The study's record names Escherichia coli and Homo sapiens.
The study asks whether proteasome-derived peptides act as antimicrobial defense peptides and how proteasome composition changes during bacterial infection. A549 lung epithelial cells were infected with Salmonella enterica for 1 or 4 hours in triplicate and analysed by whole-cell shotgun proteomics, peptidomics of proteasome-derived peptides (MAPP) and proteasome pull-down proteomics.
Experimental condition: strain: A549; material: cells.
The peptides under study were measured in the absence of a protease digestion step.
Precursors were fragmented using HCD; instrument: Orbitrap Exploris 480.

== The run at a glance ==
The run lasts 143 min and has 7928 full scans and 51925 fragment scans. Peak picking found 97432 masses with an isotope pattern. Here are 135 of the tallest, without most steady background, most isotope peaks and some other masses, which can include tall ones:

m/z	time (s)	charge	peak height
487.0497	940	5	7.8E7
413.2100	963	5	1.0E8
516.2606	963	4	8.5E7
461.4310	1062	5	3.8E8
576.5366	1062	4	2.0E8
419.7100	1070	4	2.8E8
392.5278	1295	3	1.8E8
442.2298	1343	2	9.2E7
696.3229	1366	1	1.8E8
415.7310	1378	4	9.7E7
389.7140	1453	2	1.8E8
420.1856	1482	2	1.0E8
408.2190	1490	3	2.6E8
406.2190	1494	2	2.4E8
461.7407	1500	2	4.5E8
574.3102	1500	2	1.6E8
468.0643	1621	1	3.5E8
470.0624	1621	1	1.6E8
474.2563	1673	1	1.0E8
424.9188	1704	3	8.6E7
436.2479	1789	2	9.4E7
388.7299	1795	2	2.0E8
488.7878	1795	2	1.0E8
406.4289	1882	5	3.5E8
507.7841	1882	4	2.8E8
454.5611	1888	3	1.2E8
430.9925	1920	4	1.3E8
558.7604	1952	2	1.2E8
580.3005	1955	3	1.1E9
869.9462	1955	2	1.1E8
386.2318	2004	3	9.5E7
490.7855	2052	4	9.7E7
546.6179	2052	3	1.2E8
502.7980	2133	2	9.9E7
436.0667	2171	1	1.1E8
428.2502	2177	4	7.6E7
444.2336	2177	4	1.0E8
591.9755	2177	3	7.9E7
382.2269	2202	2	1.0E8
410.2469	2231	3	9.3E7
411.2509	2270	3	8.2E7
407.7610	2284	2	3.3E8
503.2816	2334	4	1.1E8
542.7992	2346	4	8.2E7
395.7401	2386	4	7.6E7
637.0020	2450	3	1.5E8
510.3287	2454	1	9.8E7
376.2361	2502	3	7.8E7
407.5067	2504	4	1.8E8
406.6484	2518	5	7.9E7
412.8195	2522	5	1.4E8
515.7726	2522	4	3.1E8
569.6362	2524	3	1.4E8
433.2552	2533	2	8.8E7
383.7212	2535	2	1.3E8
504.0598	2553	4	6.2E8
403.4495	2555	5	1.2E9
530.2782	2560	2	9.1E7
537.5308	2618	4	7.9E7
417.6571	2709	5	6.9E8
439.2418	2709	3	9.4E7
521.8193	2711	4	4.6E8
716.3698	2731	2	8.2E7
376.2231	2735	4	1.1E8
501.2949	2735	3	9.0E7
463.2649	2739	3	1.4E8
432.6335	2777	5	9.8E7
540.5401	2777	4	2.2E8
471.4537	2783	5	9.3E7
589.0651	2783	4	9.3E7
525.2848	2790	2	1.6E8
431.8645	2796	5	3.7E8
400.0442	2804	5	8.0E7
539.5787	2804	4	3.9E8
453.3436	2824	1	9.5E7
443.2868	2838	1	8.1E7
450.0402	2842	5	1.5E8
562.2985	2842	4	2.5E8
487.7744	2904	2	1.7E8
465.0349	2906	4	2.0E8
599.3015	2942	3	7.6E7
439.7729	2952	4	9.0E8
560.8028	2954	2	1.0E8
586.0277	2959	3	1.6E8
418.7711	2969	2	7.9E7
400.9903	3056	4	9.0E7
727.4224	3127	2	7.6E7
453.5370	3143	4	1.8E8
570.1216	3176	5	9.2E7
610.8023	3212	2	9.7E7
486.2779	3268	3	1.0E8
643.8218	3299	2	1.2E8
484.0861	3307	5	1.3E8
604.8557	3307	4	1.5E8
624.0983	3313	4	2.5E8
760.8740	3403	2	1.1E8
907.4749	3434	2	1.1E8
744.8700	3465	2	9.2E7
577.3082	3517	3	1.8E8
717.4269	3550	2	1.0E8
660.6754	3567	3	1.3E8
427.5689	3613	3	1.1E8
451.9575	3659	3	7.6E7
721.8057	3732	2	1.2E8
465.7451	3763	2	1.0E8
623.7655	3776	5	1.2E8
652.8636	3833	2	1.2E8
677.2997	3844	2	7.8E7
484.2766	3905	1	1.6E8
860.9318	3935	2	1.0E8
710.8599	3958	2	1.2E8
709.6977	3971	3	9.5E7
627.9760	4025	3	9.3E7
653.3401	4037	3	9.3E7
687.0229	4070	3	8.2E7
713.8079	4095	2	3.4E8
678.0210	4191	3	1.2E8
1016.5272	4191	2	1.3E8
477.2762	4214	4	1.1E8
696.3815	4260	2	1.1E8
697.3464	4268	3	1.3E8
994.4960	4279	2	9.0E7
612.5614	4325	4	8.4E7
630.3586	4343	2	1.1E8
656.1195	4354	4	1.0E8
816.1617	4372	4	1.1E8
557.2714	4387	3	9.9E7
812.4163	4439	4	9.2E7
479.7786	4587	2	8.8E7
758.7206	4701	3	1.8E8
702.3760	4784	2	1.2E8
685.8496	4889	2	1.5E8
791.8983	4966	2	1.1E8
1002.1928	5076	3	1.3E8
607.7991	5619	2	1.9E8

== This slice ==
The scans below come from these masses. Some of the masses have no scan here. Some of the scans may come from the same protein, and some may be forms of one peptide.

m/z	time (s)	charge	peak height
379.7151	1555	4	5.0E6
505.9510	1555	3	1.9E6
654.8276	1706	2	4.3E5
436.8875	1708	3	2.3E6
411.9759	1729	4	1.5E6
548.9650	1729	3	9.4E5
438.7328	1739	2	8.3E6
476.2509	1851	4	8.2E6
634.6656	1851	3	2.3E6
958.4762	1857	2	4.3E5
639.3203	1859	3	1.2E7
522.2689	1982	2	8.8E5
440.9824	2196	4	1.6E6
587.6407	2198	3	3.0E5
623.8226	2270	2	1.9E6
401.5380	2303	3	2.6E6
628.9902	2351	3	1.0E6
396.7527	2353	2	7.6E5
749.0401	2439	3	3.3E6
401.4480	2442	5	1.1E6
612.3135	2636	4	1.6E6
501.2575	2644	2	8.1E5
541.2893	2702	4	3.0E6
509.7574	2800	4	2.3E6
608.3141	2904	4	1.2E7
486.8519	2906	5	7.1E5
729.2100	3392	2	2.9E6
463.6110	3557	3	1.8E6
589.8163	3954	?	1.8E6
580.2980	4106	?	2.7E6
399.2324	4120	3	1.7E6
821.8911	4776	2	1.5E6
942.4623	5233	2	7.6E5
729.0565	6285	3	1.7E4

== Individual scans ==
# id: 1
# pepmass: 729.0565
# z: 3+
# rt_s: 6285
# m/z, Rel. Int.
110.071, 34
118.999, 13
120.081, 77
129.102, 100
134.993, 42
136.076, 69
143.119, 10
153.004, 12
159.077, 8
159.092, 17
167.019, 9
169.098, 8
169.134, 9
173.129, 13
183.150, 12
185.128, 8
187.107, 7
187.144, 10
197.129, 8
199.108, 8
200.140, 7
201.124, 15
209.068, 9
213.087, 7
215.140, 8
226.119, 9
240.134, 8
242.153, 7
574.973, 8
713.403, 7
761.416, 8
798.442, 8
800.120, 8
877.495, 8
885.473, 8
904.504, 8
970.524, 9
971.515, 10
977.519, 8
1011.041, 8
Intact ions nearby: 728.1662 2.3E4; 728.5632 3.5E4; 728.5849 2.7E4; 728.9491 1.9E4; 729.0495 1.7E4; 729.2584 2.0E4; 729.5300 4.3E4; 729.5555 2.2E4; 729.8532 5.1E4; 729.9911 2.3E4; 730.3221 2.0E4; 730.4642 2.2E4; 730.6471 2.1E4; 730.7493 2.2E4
Fragment annotation: -
Peptide call: unidentified

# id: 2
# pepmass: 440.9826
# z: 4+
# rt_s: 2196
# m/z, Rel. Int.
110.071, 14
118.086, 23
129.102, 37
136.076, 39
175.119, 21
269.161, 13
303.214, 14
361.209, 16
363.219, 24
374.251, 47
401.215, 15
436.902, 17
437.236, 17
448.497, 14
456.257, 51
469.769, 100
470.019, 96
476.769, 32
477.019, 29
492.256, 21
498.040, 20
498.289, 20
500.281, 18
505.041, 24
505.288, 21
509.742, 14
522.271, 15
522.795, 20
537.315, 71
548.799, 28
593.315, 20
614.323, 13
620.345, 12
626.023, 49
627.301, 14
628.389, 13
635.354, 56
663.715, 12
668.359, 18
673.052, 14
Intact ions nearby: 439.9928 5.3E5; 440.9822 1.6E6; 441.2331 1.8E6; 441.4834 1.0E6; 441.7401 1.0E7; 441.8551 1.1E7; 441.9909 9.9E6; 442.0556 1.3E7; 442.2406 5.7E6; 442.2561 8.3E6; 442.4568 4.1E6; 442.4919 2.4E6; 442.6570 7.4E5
Fragment annotation: Y immonium (136.076); y(1) (175.119); y(2) (303.214); y(3) (374.251); y(8) 2+ (492.256); y(4) (505.288); y(11)-H2O 2+ (668.359)
Peptide call: LYMIEKSYDIMAKR [fairly confident]
Protein: Cilia- and flagella-associated protein 47 (CFAP47, Q6ZTR5)

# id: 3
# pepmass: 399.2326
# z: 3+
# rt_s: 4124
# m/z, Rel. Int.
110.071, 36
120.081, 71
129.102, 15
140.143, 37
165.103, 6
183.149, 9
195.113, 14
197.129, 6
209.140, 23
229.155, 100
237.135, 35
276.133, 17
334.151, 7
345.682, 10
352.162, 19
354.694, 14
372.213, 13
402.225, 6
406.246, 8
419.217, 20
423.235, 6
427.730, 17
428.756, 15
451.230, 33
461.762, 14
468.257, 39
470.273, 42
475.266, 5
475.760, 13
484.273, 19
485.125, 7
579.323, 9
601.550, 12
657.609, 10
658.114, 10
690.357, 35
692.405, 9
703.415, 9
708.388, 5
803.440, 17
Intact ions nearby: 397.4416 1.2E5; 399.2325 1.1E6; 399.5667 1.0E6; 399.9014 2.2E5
Fragment annotation: H immonium (110.071); F immonium (120.081); a(2) (209.140); y(2) (229.155); b(2) (237.135); int FQ (276.133); b(3)-H2O (334.151); b(3) (352.162); b(6)-H2O 2+ (354.694); b(7)-NH3 2+ (419.217); a(4) (423.235); b(7) 2+ (427.730); b(4) (451.230); b(8)-H2O 2+ (475.266); b(8)-NH3 2+ (475.760); b(8) 2+ (484.273); b(5) (579.323); b(6)-H2O (708.388)
Peptide call: HVDVKFQLPI [confident]
Protein: Succinate--CoA ligase [ADP-forming] subunit beta, mitochondrial (SUCLA2, Q9P2R7)

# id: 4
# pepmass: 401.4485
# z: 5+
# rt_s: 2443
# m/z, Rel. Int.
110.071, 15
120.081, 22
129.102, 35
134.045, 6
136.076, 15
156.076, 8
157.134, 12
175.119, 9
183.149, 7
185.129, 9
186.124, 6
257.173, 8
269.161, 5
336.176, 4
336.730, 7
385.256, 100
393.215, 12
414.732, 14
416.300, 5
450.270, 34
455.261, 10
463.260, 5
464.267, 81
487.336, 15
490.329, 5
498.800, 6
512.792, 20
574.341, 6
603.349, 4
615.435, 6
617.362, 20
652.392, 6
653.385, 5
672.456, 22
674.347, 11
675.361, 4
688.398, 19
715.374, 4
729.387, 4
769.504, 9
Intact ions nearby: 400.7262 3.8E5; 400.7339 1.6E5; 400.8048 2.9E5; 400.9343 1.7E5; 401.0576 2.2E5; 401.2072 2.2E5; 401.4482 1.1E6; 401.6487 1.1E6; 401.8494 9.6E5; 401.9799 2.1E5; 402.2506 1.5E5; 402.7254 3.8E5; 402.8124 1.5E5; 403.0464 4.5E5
Fragment annotation: int AL-CO (157.134); y(1) (175.119); int AL (185.129); int GK (186.124); y(7) 3+ (257.173); y(6) 2+ (336.730); y(7) 2+ (385.256); b(7) 2+ (414.732); y(3) (416.300); b(8)-H2O 2+ (455.261); b(8) 2+ (464.267); y(4) (487.336); y(9) 2+ (490.329); b(9) 2+ (512.792); y(5) (615.435); y(6) (672.456); b(6) (729.387); y(7) (769.504)
Peptide call: ERDSKIVVPPLPGKALKR [confident]
Protein: Sorting nexin-12 (SNX12, Q9UMY4)

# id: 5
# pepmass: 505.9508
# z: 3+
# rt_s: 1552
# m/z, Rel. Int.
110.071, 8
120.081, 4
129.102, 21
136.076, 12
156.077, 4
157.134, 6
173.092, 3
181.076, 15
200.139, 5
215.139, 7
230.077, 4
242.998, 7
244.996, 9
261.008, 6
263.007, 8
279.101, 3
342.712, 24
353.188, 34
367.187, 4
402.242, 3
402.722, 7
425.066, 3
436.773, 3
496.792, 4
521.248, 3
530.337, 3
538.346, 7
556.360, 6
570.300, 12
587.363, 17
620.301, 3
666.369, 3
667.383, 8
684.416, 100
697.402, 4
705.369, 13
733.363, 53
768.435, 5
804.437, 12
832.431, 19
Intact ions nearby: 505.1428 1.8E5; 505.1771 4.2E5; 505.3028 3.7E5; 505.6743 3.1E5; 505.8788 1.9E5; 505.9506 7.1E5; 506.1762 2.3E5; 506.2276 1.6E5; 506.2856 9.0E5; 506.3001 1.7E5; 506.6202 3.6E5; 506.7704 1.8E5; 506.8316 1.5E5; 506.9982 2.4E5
Fragment annotation: Y immonium (136.076); a(2) (157.134); y(6) 2+ (342.712); b(6) 2+ (367.187); y(3) (402.242); y(4) (530.337); int PGKVR (538.346); b(5) (570.300); y(5) (587.363); y(11) 2+ (666.369); y(6)-NH3 (667.383); y(6) (684.416); a(6) (705.369); b(6) (733.363); a(7) (804.437); b(7) (832.431)
Peptide call: AIDRNYVPGKVRQ [confident]
Protein: Sorting nexin-12 (SNX12, Q9UMY4)

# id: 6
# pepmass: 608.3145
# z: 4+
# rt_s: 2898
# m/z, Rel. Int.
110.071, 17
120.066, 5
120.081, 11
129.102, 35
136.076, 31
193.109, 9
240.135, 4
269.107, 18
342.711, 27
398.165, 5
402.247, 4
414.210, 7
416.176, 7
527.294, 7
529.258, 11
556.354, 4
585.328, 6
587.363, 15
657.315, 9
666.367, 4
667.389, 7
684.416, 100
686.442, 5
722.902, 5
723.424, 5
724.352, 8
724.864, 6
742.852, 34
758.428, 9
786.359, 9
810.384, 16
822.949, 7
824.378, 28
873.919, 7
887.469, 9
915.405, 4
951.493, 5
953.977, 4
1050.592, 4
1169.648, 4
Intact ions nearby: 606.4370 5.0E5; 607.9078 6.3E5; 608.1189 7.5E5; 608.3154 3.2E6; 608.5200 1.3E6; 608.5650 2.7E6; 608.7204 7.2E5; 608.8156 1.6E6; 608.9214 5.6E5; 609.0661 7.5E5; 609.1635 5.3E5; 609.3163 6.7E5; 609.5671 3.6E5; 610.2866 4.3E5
Relative to scan 5, this peptide measures about 914.40 Da heavier. Shared peaks include that scan's y(3), y(5), y(6), y(6) 2+ and y(11) 2+. Shifted by that mass, divided by the ion's charge: scan 5's b(6) 2+ to 824.378 (b(13) 2+ here).
Fragment annotation: H immonium (110.071); F immonium (120.081); Y immonium (136.076); b(2) (269.107); y(6) 2+ (342.711); b(3)-H2O (398.165); y(3) (402.247); b(3) (416.176); b(4) (529.258); y(5) (587.363); b(5) (657.315); y(11) 2+ (666.367); y(6)-NH3 (667.389); y(6) (684.416); y(12) 2+ (722.902); b(12) 2+ (742.852); y(13) 2+ (758.428); b(6) (786.359); y(14) 2+ (822.949); b(13) 2+ (824.378); b(14) 2+ (873.919); y(15) 2+ (887.469); b(7) (915.405); y(16) 2+ (951.493)
Peptide call: HMFLQEEAIDRNYVPGKVRQ [confident]
Protein: Sorting nexin-12 (SNX12, Q9UMY4)

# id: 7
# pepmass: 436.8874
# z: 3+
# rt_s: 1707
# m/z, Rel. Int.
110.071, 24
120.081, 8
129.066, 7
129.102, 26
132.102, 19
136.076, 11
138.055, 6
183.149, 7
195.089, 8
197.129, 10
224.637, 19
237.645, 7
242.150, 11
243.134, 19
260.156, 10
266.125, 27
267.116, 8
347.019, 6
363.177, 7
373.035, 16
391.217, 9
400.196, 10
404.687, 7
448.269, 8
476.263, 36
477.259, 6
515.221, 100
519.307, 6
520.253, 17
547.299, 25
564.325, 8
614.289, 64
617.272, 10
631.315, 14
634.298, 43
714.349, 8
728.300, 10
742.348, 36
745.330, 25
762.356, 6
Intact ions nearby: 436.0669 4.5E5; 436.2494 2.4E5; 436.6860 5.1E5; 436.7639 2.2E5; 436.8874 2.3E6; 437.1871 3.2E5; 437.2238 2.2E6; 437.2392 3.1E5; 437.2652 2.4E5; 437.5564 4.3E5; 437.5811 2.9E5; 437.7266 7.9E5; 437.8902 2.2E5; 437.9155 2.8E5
Fragment annotation: H immonium (110.071); b(2) (129.066); y(1) (132.102); b(3) (266.125); b(4) (363.177); y(3) (391.217); int NER (400.196); a(5) (448.269); b(5) (476.263); a(6) (519.307); y(4) (520.253); b(6) (547.299); y(5)-NH3 (617.272); y(5) (634.298); y(6)-NH3 (745.330); y(6) (762.356)
Peptide call: AGHPLAQNERCL [confident]
Protein: Sorting nexin-12 (SNX12, Q9UMY4) (or a close relative)

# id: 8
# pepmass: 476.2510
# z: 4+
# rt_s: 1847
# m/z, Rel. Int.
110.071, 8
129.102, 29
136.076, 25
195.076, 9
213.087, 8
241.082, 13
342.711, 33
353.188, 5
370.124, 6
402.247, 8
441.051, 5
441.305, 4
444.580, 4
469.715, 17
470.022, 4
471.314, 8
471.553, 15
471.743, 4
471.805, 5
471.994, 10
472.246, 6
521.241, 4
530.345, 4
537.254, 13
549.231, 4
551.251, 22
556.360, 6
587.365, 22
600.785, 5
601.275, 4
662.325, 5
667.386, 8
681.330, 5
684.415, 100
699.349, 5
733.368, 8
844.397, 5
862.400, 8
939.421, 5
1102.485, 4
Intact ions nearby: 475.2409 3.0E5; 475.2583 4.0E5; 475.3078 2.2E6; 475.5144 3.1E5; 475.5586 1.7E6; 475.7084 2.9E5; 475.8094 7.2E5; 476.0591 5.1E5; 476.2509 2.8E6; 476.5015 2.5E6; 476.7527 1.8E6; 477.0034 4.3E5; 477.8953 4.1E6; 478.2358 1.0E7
Compared with scan 5, this peptide measures about 386.14 Da heavier. Shared peaks include that scan's y(3), y(4), y(5), y(6) and y(6) 2+.
Fragment annotation: Y immonium (136.076); b(2)-NH3 (241.082); y(6) 2+ (342.711); b(3)-NH3 (370.124); y(3) (402.247); y(11) 3+ (444.580); b(8)-H2O 2+ (469.715); parent-H2O 4+ (471.743); parent-NH3 4+ (471.994); parent-NH3 4+ iso1 (472.246); y(4) (530.345); b(9)-H2O 2+ (551.251); y(5) (587.365); b(10)-H2O 2+ (600.785); b(10)-NH3 2+ (601.275); y(6)-NH3 (667.386); y(6) (684.415); b(8)-NH3 (939.421); b(9)-NH3 (1102.485)
Peptide call: QEEAIDRNYVPGKVRQ [fairly confident]
Protein: Sorting nexin-12 (SNX12, Q9UMY4)

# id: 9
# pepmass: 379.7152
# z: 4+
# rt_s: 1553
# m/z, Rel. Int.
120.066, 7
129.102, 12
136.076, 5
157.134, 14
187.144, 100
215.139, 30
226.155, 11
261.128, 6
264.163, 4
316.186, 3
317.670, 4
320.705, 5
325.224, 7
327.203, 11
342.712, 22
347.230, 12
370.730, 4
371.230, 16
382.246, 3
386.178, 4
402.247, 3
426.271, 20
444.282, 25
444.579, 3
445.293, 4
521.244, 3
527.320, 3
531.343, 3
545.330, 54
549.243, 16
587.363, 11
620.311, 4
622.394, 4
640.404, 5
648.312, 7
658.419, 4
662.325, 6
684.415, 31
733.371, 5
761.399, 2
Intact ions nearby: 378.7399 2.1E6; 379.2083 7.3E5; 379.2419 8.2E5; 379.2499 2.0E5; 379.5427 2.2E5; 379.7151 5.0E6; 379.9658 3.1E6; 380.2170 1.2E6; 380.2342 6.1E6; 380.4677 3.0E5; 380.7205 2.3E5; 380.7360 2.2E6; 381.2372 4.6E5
Same neutral mass as scan 5, in a different charge state and at about the same time. Shared peaks include that scan's b(6), y(3), y(5), y(6) and y(6) 2+.
Fragment annotation: Y immonium (136.076); a(2) (157.134); y(8) 3+ (316.186); y(6) 2+ (342.712); y(3) (402.247); y(11) 3+ (444.579); y(5) (587.363); y(6) (684.415); b(6) (733.371)
Peptide call: AIDRNYVPGKVRQ [confident]
Protein: Sorting nexin-12 (SNX12, Q9UMY4)

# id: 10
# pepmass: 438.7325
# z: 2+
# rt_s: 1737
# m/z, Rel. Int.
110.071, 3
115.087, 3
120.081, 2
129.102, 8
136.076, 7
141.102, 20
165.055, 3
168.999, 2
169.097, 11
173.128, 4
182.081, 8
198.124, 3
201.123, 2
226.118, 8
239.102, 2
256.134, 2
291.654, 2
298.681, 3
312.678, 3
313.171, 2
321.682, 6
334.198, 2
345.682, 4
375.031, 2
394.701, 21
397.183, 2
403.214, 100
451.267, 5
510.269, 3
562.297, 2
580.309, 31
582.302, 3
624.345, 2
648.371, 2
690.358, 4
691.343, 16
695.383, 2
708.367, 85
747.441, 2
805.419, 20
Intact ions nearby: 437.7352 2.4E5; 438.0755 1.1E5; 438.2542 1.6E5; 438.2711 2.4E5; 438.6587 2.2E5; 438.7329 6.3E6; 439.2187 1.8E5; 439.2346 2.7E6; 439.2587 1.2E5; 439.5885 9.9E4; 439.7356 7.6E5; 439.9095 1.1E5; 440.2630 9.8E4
Fragment annotation: Y immonium (136.076); a(2) (141.102); b(2) (169.097); y(1) (182.081); int PQ-CO (198.124); int PQ (226.118); b(5) 2+ (291.654); y(5)-H2O 2+ (345.682); y(6)-NH3 2+ (394.701); y(6) 2+ (403.214); y(3) (451.267); y(4)-H2O (562.297); y(4) (580.309); b(5) (582.302); int PQERL (624.345); y(5)-H2O (690.358); y(5)-NH3 (691.343); b(6) (695.383); y(5) (708.367); y(6) (805.419)
Peptide call: APQERLY [fairly confident]

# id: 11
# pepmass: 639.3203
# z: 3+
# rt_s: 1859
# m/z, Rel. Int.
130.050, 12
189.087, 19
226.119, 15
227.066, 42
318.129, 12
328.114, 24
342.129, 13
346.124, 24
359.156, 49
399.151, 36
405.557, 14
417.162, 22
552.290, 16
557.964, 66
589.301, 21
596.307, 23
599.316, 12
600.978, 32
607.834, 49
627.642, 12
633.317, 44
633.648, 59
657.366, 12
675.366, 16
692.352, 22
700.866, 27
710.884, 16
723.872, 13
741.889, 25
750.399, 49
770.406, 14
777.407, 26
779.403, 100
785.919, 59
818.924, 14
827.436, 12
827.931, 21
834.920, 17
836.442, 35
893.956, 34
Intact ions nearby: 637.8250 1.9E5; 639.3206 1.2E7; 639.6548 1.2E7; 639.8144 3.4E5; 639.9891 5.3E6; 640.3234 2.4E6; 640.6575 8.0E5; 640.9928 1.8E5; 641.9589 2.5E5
Fragment annotation: b(1) (130.050); int PQ (226.119); b(2)-H2O (227.066); a(3) (318.129); b(3)-H2O (328.114); y(3)-NH3 (342.129); b(3) (346.124); y(3) (359.156); b(4)-H2O (399.151); b(4) (417.162); y(15) 3+ (557.964); y(16) 3+ (596.307); y(10)-NH3 2+ (599.316); y(10) 2+ (607.834); parent-H2O 3+ (633.317); parent-NH3 3+ (633.648); y(12)-NH3 2+ (692.352); y(12) 2+ (700.866); y(13)-NH3 2+ (741.889); y(13) 2+ (750.399); y(14)-NH3 2+ (777.407); b(14) 2+ (779.403); y(14) 2+ (785.919); b(15)-H2O 2+ (818.924); y(15)-H2O 2+ (827.436); b(15) 2+ (827.931); y(15) 2+ (836.442); y(16) 2+ (893.956)
Peptide call: (ac)-SDTAVADTRRLNSKPQD [confident]
Protein: Sorting nexin-12 (SNX12, Q9UMY4)

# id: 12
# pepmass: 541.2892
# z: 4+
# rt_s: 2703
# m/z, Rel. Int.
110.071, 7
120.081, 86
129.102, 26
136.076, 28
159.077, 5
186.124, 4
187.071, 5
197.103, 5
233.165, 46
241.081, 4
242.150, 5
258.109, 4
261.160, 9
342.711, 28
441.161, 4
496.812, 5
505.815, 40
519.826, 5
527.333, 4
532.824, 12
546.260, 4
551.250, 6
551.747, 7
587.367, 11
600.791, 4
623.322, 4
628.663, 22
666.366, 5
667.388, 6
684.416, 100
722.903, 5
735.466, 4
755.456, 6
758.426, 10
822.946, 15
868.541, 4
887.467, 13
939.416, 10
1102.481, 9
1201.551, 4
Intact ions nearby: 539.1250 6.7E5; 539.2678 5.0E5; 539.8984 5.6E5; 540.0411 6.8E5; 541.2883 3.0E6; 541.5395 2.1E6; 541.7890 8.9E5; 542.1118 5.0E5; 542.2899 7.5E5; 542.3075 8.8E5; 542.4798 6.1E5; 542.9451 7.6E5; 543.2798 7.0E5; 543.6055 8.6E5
Against scan 8, this peptide measures about 260.15 Da heavier. Shared peaks include scan 8's y(5), y(6) and y(6) 2+.
Fragment annotation: F immonium (120.081); Y immonium (136.076); int GK (186.124); a(2) (233.165); int LQ (242.150); int QE (258.109); b(2) (261.160); y(6) 2+ (342.711); y(5) (587.367); y(11) 2+ (666.366); y(6)-NH3 (667.388); y(6) (684.416); y(12) 2+ (722.903); y(13) 2+ (758.426); y(14) 2+ (822.946); y(15) 2+ (887.467)
Peptide call: FLQEEAIDRNYVPGKVRQ [fairly confident]
Protein: Sorting nexin-12 (SNX12, Q9UMY4)

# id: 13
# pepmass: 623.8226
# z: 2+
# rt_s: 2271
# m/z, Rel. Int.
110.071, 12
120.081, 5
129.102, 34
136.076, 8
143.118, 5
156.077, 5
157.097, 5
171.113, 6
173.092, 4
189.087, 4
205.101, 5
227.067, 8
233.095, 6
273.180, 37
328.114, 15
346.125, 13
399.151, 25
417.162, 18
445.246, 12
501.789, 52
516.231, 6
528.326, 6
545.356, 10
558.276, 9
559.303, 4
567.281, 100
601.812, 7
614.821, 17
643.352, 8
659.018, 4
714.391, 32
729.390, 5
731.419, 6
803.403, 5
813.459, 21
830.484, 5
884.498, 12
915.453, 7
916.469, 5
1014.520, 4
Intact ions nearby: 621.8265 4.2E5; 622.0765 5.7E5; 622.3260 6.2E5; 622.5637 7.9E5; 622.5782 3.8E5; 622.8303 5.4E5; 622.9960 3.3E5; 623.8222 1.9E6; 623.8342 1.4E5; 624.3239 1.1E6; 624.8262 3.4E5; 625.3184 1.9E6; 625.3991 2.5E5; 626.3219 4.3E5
Relative to scan 11, the neutral mass is about 669.31 Da lighter. Recurring here: scan 11's b(3) and b(4). Moved by the same mass, divided by the ion's charge: that scan's y(15) 2+ to 501.789 (y(9) 2+ here), y(16) 2+ to 559.303 (y(10) 2+ here).
Fragment annotation: int AV-CO (143.118); int AV (171.113); int TA (173.092); b(2)-H2O (227.067); b(3)-H2O (328.114); b(3) (346.125); b(4)-H2O (399.151); b(4) (417.162); y(9) 2+ (501.789); b(5) (516.231); y(4)-NH3 (528.326); y(4) (545.356); b(10) 2+ (558.276); y(10) 2+ (559.303); parent-H2O 2+ (614.821); y(5)-NH3 (643.352); y(6)-NH3 (714.391); y(6) (731.419); y(7)-NH3 (813.459); y(7) (830.484); y(8)-NH3 (884.498)
Peptide call: (ac)-SDTAVADTRRL [confident]
Protein: Sorting nexin-12 (SNX12, Q9UMY4)

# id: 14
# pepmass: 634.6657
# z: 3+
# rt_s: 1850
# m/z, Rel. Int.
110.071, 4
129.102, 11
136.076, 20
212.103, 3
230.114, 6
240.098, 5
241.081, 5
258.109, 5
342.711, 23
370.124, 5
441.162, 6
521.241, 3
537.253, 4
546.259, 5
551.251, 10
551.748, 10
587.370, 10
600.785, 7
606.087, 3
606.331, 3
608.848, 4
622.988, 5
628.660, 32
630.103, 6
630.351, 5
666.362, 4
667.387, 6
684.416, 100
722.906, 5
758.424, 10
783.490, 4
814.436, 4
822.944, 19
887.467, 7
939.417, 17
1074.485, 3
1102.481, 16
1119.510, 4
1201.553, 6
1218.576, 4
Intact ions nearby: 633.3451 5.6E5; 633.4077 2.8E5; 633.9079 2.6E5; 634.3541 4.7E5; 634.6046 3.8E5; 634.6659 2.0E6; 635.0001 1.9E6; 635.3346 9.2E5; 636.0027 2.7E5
Compared with scan 12, this peptide measures about 260.15 Da lighter. The peaks in common include that scan's y(6), y(6) 2+, y(11) 2+, y(12) 2+, y(13) 2+, y(14) 2+ and y(15) 2+.
Fragment annotation: Y immonium (136.076); a(2) (230.114); b(2)-H2O (240.098); b(2)-NH3 (241.081); b(2) (258.109); y(6) 2+ (342.711); b(3)-NH3 (370.124); b(4)-NH3 (441.162); b(9)-H2O 2+ (551.251); b(9)-NH3 2+ (551.748); b(10)-H2O 2+ (600.785); y(10) 2+ (608.848); parent-H2O 3+ (628.660); y(11) 2+ (666.362); y(6)-NH3 (667.387); y(6) (684.416); y(12) 2+ (722.906); y(13) 2+ (758.424); y(7) (783.490); y(14)-NH3 2+ (814.436); y(14) 2+ (822.944); y(15) 2+ (887.467); b(8)-NH3 (939.417); b(9)-NH3 (1102.481); b(9) (1119.510); b(10)-NH3 (1201.553); b(10) (1218.576)
Peptide call: QEEAIDRNYVPGKVRQ [confident]
Protein: Sorting nexin-12 (SNX12, Q9UMY4)

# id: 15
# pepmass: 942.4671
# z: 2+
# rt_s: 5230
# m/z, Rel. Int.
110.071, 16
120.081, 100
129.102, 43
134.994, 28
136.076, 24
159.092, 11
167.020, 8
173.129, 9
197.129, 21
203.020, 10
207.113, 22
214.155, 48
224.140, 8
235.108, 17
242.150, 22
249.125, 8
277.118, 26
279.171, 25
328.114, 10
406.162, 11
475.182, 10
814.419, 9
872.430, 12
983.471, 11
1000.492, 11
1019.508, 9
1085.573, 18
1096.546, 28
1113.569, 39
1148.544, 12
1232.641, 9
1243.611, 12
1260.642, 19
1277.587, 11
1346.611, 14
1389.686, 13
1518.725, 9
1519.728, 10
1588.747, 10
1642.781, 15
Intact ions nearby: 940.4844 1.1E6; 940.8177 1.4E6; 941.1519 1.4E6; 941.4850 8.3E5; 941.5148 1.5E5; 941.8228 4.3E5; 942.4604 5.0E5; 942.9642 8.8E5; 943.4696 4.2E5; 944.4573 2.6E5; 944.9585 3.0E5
Fragment annotation: F immonium (120.081); int SF-CO (207.113); a(2) (214.155); b(2)-H2O (224.140); int SF (235.108); b(2) (242.150); int FE-CO (249.125); int FE (277.118); y(2) (279.171); int FEE (406.162); b(7) (814.419); b(9)-NH3 (983.471); b(9) (1000.492); a(10) (1085.573); b(10)-NH3 (1096.546); b(10) (1113.569); a(11) (1232.641); b(11)-NH3 (1243.611); b(11) (1260.642); b(12) (1389.686); b(13) (1518.725); b(13) iso1 (1519.728); b(14)-NH3 (1588.747); y(14) (1642.781)
Peptide call: QLPFRGDEGIFEESFI [confident]
Protein: Sorting nexin-12 (SNX12, Q9UMY4)

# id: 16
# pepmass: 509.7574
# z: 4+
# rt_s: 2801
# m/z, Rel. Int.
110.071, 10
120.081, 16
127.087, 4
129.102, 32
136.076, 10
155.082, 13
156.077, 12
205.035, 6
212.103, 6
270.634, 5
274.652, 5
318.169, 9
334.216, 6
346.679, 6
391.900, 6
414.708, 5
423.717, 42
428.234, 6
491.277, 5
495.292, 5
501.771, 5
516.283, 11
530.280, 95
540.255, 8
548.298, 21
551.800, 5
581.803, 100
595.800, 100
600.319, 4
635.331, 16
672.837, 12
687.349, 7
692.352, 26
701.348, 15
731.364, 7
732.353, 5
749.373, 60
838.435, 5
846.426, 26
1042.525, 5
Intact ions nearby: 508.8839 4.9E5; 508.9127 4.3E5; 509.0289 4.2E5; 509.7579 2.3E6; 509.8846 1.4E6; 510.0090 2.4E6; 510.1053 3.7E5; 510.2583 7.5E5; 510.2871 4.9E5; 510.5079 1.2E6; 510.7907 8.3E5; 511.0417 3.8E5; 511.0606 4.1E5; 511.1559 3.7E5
Fragment annotation: F immonium (120.081); int PG-CO (127.087); int PG (155.082); int PGG (212.103); y(5) 2+ (274.652); y(6) 2+ (318.169); y(7) 2+ (346.679); y(9)-H2O 2+ (414.708); y(9) 2+ (423.717); b(7) 2+ (428.234); y(4) (491.277); b(8) 2+ (501.771); b(9) 2+ (530.280); y(5) (548.298); b(10) 2+ (595.800); y(6) (635.331); b(12) 2+ (672.837); y(7) (692.352); b(13) 2+ (701.348); y(8)-H2O (731.364); y(8)-NH3 (732.353); y(8) (749.373); b(7)-NH3 (838.435); y(9) (846.426); b(9)-NH3 (1042.525)
Peptide call: (ac)-MQRRGALFGMPGGSGGRKM [confident]
Protein: Ubiquitin carboxyl-terminal hydrolase 13 (USP13, Q92995)

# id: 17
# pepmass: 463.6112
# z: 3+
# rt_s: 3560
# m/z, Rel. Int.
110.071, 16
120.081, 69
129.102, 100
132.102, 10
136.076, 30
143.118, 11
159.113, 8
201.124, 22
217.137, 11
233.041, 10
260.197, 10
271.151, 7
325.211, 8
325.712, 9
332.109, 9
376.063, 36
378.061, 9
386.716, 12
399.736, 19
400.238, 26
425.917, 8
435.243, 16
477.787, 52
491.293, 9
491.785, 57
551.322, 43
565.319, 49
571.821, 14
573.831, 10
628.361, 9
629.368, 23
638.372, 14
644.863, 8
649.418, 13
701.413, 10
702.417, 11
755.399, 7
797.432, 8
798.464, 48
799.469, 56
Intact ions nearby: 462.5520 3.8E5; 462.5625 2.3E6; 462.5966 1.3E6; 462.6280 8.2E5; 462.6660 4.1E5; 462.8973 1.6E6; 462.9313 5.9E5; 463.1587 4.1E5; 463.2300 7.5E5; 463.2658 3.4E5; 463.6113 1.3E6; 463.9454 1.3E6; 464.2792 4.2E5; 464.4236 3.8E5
Fragment annotation: F immonium (120.081); y(1) (132.102); y(2) (260.197); b(6) 2+ (386.716); b(7) 2+ (435.243); b(8) 2+ (491.785); b(9) 2+ (565.319); b(10) 2+ (629.368); b(6)-NH3 (755.399)
Peptide call: RMRTNLPIFKL [fairly confident]
Protein: Sorting nexin-12 (SNX12, Q9UMY4)

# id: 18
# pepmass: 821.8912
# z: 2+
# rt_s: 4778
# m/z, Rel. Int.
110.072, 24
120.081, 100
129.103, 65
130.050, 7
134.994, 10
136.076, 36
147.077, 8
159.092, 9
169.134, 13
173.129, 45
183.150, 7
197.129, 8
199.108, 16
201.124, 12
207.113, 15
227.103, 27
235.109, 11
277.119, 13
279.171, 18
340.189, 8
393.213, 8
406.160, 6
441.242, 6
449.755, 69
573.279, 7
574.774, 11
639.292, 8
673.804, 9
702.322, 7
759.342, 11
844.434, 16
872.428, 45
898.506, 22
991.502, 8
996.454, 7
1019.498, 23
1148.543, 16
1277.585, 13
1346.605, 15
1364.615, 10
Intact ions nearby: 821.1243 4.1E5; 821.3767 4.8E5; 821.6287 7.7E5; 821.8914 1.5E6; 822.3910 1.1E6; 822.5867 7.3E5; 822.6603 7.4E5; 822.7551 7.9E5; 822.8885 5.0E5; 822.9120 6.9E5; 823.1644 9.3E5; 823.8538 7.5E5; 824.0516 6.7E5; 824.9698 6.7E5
Against scan 15, the neutral mass is about 241.15 Da lighter. The peaks in common include scan 15's y(2). Moved by the same mass: scan 15's b(7) to 573.279 (b(5) here), b(9) to 759.342 (b(7) here), b(10) to 872.428 (b(8) here), b(11) to 1019.498 (b(9) here), b(12) to 1148.543 (b(10) here).
Fragment annotation: F immonium (120.081); y(2) (279.171); int FEE (406.160); b(5) (573.279); b(10) 2+ (574.774); b(11) 2+ (639.292); b(12)-H2O 2+ (673.804); b(6) (702.322); b(7) (759.342); a(8) (844.434); b(8) (872.428); a(9) (991.502); b(9) (1019.498); b(10) (1148.543); b(11) (1277.585); b(12)-H2O (1346.605); b(12) (1364.615)
Peptide call: PFRGDEGIFEESFI [confident]
Protein: Sorting nexin-12 (SNX12, Q9UMY4)

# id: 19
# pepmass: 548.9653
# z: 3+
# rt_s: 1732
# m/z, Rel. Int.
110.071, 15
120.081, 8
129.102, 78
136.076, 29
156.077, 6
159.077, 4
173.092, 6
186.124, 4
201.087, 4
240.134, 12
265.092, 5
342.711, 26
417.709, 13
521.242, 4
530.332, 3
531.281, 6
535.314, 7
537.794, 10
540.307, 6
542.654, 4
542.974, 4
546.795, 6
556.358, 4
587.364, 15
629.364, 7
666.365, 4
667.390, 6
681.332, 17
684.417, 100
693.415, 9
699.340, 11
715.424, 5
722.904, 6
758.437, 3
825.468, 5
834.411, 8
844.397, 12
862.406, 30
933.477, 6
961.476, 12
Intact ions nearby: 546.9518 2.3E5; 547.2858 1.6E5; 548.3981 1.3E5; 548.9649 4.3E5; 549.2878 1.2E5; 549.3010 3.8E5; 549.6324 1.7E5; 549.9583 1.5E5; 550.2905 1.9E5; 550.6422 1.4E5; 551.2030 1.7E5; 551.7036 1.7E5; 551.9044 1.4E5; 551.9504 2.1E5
Against scan 9, this peptide measures about 129.04 Da heavier. Shared peaks include scan 9's y(5), y(6) and y(6) 2+. Shifted by that mass: scan 9's b(6) to 862.406 (b(7) here).
Fragment annotation: Y immonium (136.076); a(2) (173.092); int GK (186.124); b(2) (201.087); y(6) 2+ (342.711); y(5) (587.364); y(11) 2+ (666.365); y(6)-NH3 (667.390); b(6)-H2O (681.332); y(6) (684.417); b(6) (699.340); y(12) 2+ (722.904); a(7) (834.411); b(7)-H2O (844.397); b(7) (862.406); a(8) (933.477); b(8) (961.476)
Peptide call: EAIDRNYVPGKVRQ [confident]
Protein: Sorting nexin-12 (SNX12, Q9UMY4)

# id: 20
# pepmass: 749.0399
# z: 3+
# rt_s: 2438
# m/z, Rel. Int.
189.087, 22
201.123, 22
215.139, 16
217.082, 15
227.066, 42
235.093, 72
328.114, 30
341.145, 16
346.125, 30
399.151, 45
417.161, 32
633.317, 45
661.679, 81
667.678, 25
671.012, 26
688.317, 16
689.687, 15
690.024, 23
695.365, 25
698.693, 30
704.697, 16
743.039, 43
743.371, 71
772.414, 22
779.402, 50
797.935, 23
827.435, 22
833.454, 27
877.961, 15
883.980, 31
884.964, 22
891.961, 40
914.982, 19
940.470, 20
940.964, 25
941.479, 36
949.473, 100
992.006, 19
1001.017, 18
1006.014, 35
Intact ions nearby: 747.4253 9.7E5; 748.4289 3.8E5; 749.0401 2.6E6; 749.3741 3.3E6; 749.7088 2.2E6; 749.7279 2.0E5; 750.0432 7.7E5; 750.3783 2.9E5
Relative to scan 11, this peptide measures about 329.16 Da heavier. Recurring here: scan 11's b(3), b(4) and b(14) 2+. Shifted by that mass, divided by the ion's charge: that scan's y(3) to 688.317 (y(6) here), y(10) 2+ to 772.414 (y(13) 2+ here), y(13) 2+ to 914.982 (y(16) 2+ here), y(15) 2+ to 1001.017 (y(18) 2+ here).
Fragment annotation: int LT (215.139); a(2) (217.082); b(2)-H2O (227.066); y(2) (235.093); b(3)-H2O (328.114); int PQD (341.145); b(3) (346.125); b(4)-H2O (399.151); b(4) (417.161); y(6) (688.317); parent-H2O 3+ (743.039); parent-NH3 3+ (743.371); y(13) 2+ (772.414); b(14) 2+ (779.402); b(16) 2+ (891.961); y(16) 2+ (914.982); b(17)-H2O 2+ (940.470); b(17)-NH3 2+ (940.964); b(17) 2+ (949.473); y(18) 2+ (1001.017); b(18) 2+ (1006.014)
Peptide call: (ac)-SDTAVADTRRLNSKPQDLTD [fairly confident]
Protein: Sorting nexin-12 (SNX12, Q9UMY4)

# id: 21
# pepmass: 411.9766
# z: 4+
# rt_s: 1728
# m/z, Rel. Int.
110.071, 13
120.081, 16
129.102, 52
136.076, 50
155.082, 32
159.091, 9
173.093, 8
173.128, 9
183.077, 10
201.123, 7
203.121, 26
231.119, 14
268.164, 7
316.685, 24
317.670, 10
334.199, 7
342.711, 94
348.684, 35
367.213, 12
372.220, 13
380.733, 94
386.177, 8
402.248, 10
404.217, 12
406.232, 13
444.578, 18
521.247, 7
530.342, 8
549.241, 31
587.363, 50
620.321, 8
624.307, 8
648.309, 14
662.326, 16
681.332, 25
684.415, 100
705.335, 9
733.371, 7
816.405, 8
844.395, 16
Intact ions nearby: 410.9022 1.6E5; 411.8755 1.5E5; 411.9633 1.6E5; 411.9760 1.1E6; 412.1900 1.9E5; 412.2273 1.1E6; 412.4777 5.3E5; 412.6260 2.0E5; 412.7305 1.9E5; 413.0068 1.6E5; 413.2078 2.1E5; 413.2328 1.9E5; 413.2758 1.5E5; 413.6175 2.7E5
The same neutral mass as scan 19, in a different charge state and at about the same time. Shared peaks include that scan's y(5), y(6) and y(6) 2+.
Fragment annotation: Y immonium (136.076); int PG (155.082); a(2) (173.093); b(2)-H2O (183.077); y(6)-NH3 2+ (334.199); y(6) 2+ (342.711); int DRN (386.177); y(3) (402.248); y(10) 3+ (406.232); y(11) 3+ (444.578); y(4) (530.342); int DRNY (549.241); y(5) (587.363); b(6)-H2O (681.332); y(6) (684.415); b(7)-H2O (844.395)
Peptide call: EAIDRNYVPGKVRQ [fairly confident]
Protein: Sorting nexin-12 (SNX12, Q9UMY4)

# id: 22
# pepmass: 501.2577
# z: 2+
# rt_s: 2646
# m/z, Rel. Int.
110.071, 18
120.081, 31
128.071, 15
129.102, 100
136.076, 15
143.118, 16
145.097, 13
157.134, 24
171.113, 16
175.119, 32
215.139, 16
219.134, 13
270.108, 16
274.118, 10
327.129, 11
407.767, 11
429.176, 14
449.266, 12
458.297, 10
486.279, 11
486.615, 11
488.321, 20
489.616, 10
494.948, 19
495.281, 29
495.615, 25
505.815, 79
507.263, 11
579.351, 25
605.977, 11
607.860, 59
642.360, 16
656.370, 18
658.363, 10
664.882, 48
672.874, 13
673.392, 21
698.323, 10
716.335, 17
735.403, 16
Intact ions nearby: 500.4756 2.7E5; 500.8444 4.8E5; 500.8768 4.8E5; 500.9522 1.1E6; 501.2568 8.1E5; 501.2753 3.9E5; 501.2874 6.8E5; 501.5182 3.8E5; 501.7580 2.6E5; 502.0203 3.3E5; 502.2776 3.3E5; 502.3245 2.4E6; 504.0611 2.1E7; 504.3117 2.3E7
Fragment annotation: y(2) (215.139); b(6)-H2O (698.323); b(6) (716.335)
Peptide call: KNMDQVAPV [tentative]
Protein: Protein C-ets-2 (ETS2, P15036), if the peptide is right

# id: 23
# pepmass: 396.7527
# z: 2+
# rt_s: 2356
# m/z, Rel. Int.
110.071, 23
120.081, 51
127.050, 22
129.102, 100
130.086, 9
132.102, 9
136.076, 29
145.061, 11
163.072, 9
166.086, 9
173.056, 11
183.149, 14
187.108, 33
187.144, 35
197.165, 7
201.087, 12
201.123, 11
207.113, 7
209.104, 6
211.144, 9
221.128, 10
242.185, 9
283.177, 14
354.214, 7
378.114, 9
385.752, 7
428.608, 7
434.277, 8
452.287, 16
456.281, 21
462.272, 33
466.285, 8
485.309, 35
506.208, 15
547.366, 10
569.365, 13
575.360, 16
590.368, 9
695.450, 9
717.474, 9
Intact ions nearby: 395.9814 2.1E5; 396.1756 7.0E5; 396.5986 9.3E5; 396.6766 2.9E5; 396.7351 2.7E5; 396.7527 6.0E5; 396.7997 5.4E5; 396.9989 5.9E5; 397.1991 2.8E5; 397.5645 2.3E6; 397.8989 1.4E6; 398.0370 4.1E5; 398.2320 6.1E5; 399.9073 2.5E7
Fragment annotation: y(1) (132.102); a(5) (434.277); b(5) (462.272); y(5) (485.309); b(6) (590.368); y(7) (695.450)
Peptide call: PPLPGKAL [fairly confident]
Protein: Sorting nexin-12 (SNX12, Q9UMY4)

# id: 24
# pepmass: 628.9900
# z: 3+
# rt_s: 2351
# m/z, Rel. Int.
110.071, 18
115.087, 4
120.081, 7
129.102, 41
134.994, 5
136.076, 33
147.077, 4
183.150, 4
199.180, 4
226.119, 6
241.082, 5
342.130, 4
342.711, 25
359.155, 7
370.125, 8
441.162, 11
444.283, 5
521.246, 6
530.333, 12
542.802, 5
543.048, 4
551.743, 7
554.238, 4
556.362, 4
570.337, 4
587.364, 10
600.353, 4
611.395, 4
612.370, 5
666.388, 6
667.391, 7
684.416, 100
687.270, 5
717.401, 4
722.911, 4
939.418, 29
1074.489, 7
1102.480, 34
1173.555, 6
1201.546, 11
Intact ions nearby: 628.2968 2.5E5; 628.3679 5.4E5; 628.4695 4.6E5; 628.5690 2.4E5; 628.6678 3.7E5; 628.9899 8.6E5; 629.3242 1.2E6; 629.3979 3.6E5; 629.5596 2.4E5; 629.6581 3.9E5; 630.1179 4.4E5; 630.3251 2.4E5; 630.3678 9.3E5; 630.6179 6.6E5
Compared with scan 8, this peptide measures about 17.03 Da lighter. Shared peaks include scan 8's y(5), y(6) and y(6) 2+.
Fragment annotation: Y immonium (136.076); y(1) (147.077); b(2) (241.082); a(3) (342.130); y(6) 2+ (342.711); b(3) (370.125); b(4) (441.162); b(9) 2+ (551.743); y(5)-NH3 (570.337); y(5) (587.364); y(6)-NH3 (667.391); y(6) (684.416); y(12) 2+ (722.911); b(8) (939.418); a(9) (1074.489); b(9) (1102.480); a(10) (1173.555); b(10) (1201.546)
Peptide call: (pyro)-QEEAIDRNYVPGKVRQ [confident]
Protein: Sorting nexin-12 (SNX12, Q9UMY4)

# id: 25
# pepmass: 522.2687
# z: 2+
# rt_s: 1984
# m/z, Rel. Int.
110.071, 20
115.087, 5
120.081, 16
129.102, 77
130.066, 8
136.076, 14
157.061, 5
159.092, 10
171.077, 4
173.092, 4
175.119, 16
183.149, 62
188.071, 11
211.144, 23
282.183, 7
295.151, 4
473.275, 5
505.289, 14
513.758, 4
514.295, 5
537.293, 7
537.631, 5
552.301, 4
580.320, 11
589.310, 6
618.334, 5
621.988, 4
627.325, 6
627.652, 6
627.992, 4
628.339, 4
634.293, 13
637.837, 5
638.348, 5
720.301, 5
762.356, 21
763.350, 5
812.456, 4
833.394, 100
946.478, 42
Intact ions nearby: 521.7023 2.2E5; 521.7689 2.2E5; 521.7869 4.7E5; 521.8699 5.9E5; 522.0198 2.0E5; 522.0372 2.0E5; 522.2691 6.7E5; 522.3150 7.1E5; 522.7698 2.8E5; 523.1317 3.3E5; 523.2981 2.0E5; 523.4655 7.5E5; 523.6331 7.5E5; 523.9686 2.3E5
Relative to scan 7, this peptide measures about 265.12 Da lighter. Recurring here: scan 7's y(5) and y(6). Shifted by that mass: scan 7's b(5) to 211.144 (b(2) here), b(6) to 282.183 (b(3) here).
Fragment annotation: a(2) (183.149); b(2) (211.144); b(3) (282.183); parent-NH3 2+ (513.758); y(5) (634.293); y(6) (762.356); y(7) (833.394); y(8) (946.478)
Peptide call: PLAQNERCL [confident]
Protein: Sorting nexin-12 (SNX12, Q9UMY4) (or a close relative)

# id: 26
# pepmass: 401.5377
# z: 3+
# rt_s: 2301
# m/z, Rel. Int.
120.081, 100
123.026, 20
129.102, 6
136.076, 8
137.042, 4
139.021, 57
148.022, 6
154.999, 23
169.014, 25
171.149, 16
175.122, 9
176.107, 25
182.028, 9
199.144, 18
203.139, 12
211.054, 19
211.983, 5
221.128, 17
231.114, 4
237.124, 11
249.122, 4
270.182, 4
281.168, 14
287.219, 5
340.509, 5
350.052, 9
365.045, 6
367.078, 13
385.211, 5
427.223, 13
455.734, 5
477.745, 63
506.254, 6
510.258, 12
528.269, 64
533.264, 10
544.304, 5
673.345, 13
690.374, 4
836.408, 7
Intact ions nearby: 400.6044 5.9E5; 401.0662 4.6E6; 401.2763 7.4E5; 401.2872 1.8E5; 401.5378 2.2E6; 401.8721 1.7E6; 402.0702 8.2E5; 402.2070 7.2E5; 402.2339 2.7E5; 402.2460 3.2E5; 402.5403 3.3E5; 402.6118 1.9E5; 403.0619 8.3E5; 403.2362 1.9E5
Fragment annotation: F immonium (120.081); Y immonium (136.076); y(1) (175.122); a(2) (221.128); b(2)-H2O (231.114); b(2) (249.122); y(4) 2+ (281.168); y(6) 2+ (427.223); y(7) 2+ (477.745); y(8) 2+ (528.269); y(4)-NH3 (544.304); y(5)-NH3 (673.345); y(5) (690.374); y(6)-NH3 (836.408)
Peptide call: FTTYEVRMR [confident]
Protein: Sorting nexin-12 (SNX12, Q9UMY4)

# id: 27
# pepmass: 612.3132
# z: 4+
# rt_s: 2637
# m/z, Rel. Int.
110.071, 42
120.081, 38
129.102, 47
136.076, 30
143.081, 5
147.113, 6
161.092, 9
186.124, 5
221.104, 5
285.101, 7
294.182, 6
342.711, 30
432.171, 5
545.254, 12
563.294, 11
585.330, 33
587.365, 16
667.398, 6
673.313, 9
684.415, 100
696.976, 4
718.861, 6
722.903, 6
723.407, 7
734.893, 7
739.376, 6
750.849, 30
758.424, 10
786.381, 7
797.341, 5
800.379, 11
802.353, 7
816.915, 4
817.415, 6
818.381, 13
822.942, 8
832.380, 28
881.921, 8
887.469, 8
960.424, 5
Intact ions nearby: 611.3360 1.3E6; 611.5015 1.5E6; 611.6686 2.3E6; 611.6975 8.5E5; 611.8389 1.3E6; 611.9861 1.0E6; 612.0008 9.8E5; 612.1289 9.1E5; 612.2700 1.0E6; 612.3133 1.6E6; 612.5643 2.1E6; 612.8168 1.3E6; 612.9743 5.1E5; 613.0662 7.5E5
Against scan 6, this peptide measures about 15.99 Da heavier. The peaks in common include that scan's y(5), y(6), y(6) 2+, y(12) 2+, y(13) 2+, y(14) 2+ and y(15) 2+. Moved by the same mass: that scan's b(2) to 285.101, b(3) to 432.171, b(4) to 545.254, b(5) to 673.313, b(6) to 802.353.
Fragment annotation: H immonium (110.071); F immonium (120.081); Y immonium (136.076); int GK (186.124); b(2)-CH4SO (221.104); b(2) (285.101); y(5) 2+ (294.182); y(6) 2+ (342.711); b(3) (432.171); b(4) (545.254); y(5) (587.365); y(6)-NH3 (667.398); b(5) (673.313); y(6) (684.415); y(12) 2+ (722.903); y(12) 2+ iso1 (723.407); b(12) 2+ (750.849); y(13) 2+ (758.424); b(6) (802.353); y(14) 2+ (822.942); b(13) 2+ (832.380); b(14) 2+ (881.921); y(15) 2+ (887.469)
Peptide call: HM(ox)FLQEEAIDRNYVPGKVRQ [confident]
Protein: Sorting nexin-12 (SNX12, Q9UMY4)

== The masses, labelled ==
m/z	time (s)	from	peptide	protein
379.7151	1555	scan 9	AIDRNYVPGKVRQ	SNX12
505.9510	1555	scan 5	AIDRNYVPGKVRQ	SNX12
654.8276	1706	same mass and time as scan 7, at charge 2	AGHPLAQNERCL	SNX12 (or a close relative)
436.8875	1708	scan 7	AGHPLAQNERCL	SNX12 (or a close relative)
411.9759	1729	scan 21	EAIDRNYVPGKVRQ	SNX12
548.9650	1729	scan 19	EAIDRNYVPGKVRQ	SNX12
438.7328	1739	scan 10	APQERLY	-
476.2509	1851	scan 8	QEEAIDRNYVPGKVRQ	SNX12
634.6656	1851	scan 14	QEEAIDRNYVPGKVRQ	SNX12
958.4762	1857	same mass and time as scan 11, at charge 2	(ac)-SDTAVADTRRLNSKPQD	SNX12
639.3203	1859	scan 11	(ac)-SDTAVADTRRLNSKPQD	SNX12
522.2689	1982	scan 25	PLAQNERCL	SNX12 (or a close relative)
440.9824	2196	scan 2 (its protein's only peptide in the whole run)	LYMIEKSYDIMAKR	CFAP47 (rests on one peptide)
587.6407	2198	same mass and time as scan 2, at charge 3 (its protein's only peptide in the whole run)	LYMIEKSYDIMAKR	CFAP47 (rests on one peptide)
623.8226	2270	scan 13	(ac)-SDTAVADTRRL	SNX12
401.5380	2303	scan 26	FTTYEVRMR	SNX12
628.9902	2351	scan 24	(pyro)-QEEAIDRNYVPGKVRQ	SNX12
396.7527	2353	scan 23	PPLPGKAL	SNX12
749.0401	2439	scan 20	(ac)-SDTAVADTRRLNSKPQDLTD	SNX12
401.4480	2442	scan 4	ERDSKIVVPPLPGKALKR	SNX12
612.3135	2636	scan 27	HM(ox)FLQEEAIDRNYVPGKVRQ	SNX12
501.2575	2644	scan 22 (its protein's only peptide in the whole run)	KNMDQVAPV (only a guess)	ETS2, if the peptide is right (rests on one peptide)
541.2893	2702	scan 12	FLQEEAIDRNYVPGKVRQ	SNX12
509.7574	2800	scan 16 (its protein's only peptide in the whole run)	(ac)-MQRRGALFGMPGGSGGRKM	USP13 (rests on one peptide)
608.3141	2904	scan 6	HMFLQEEAIDRNYVPGKVRQ	SNX12
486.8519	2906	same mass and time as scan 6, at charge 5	HMFLQEEAIDRNYVPGKVRQ	SNX12
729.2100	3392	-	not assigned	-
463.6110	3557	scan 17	RMRTNLPIFKL	SNX12
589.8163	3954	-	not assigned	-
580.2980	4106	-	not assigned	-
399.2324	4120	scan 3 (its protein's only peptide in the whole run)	HVDVKFQLPI	SUCLA2 (rests on one peptide)
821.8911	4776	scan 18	PFRGDEGIFEESFI	SNX12
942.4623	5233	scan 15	QLPFRGDEGIFEESFI	SNX12
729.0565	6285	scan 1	not assigned	-

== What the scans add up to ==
- Scans 4, 5, 6, 7, 8, 9, 11, 12, 13, 14, 15, 17, 18, 19, 20, 21, 23, 24, 25, 26 and 27: 16 peptides of Sorting nexin-12 (SNX12, Q9UMY4). These scans cover residues 2-21, 47-63, 83-116 and 131-162 of its 162 residues. 2 of the peptides could also come from a close relative.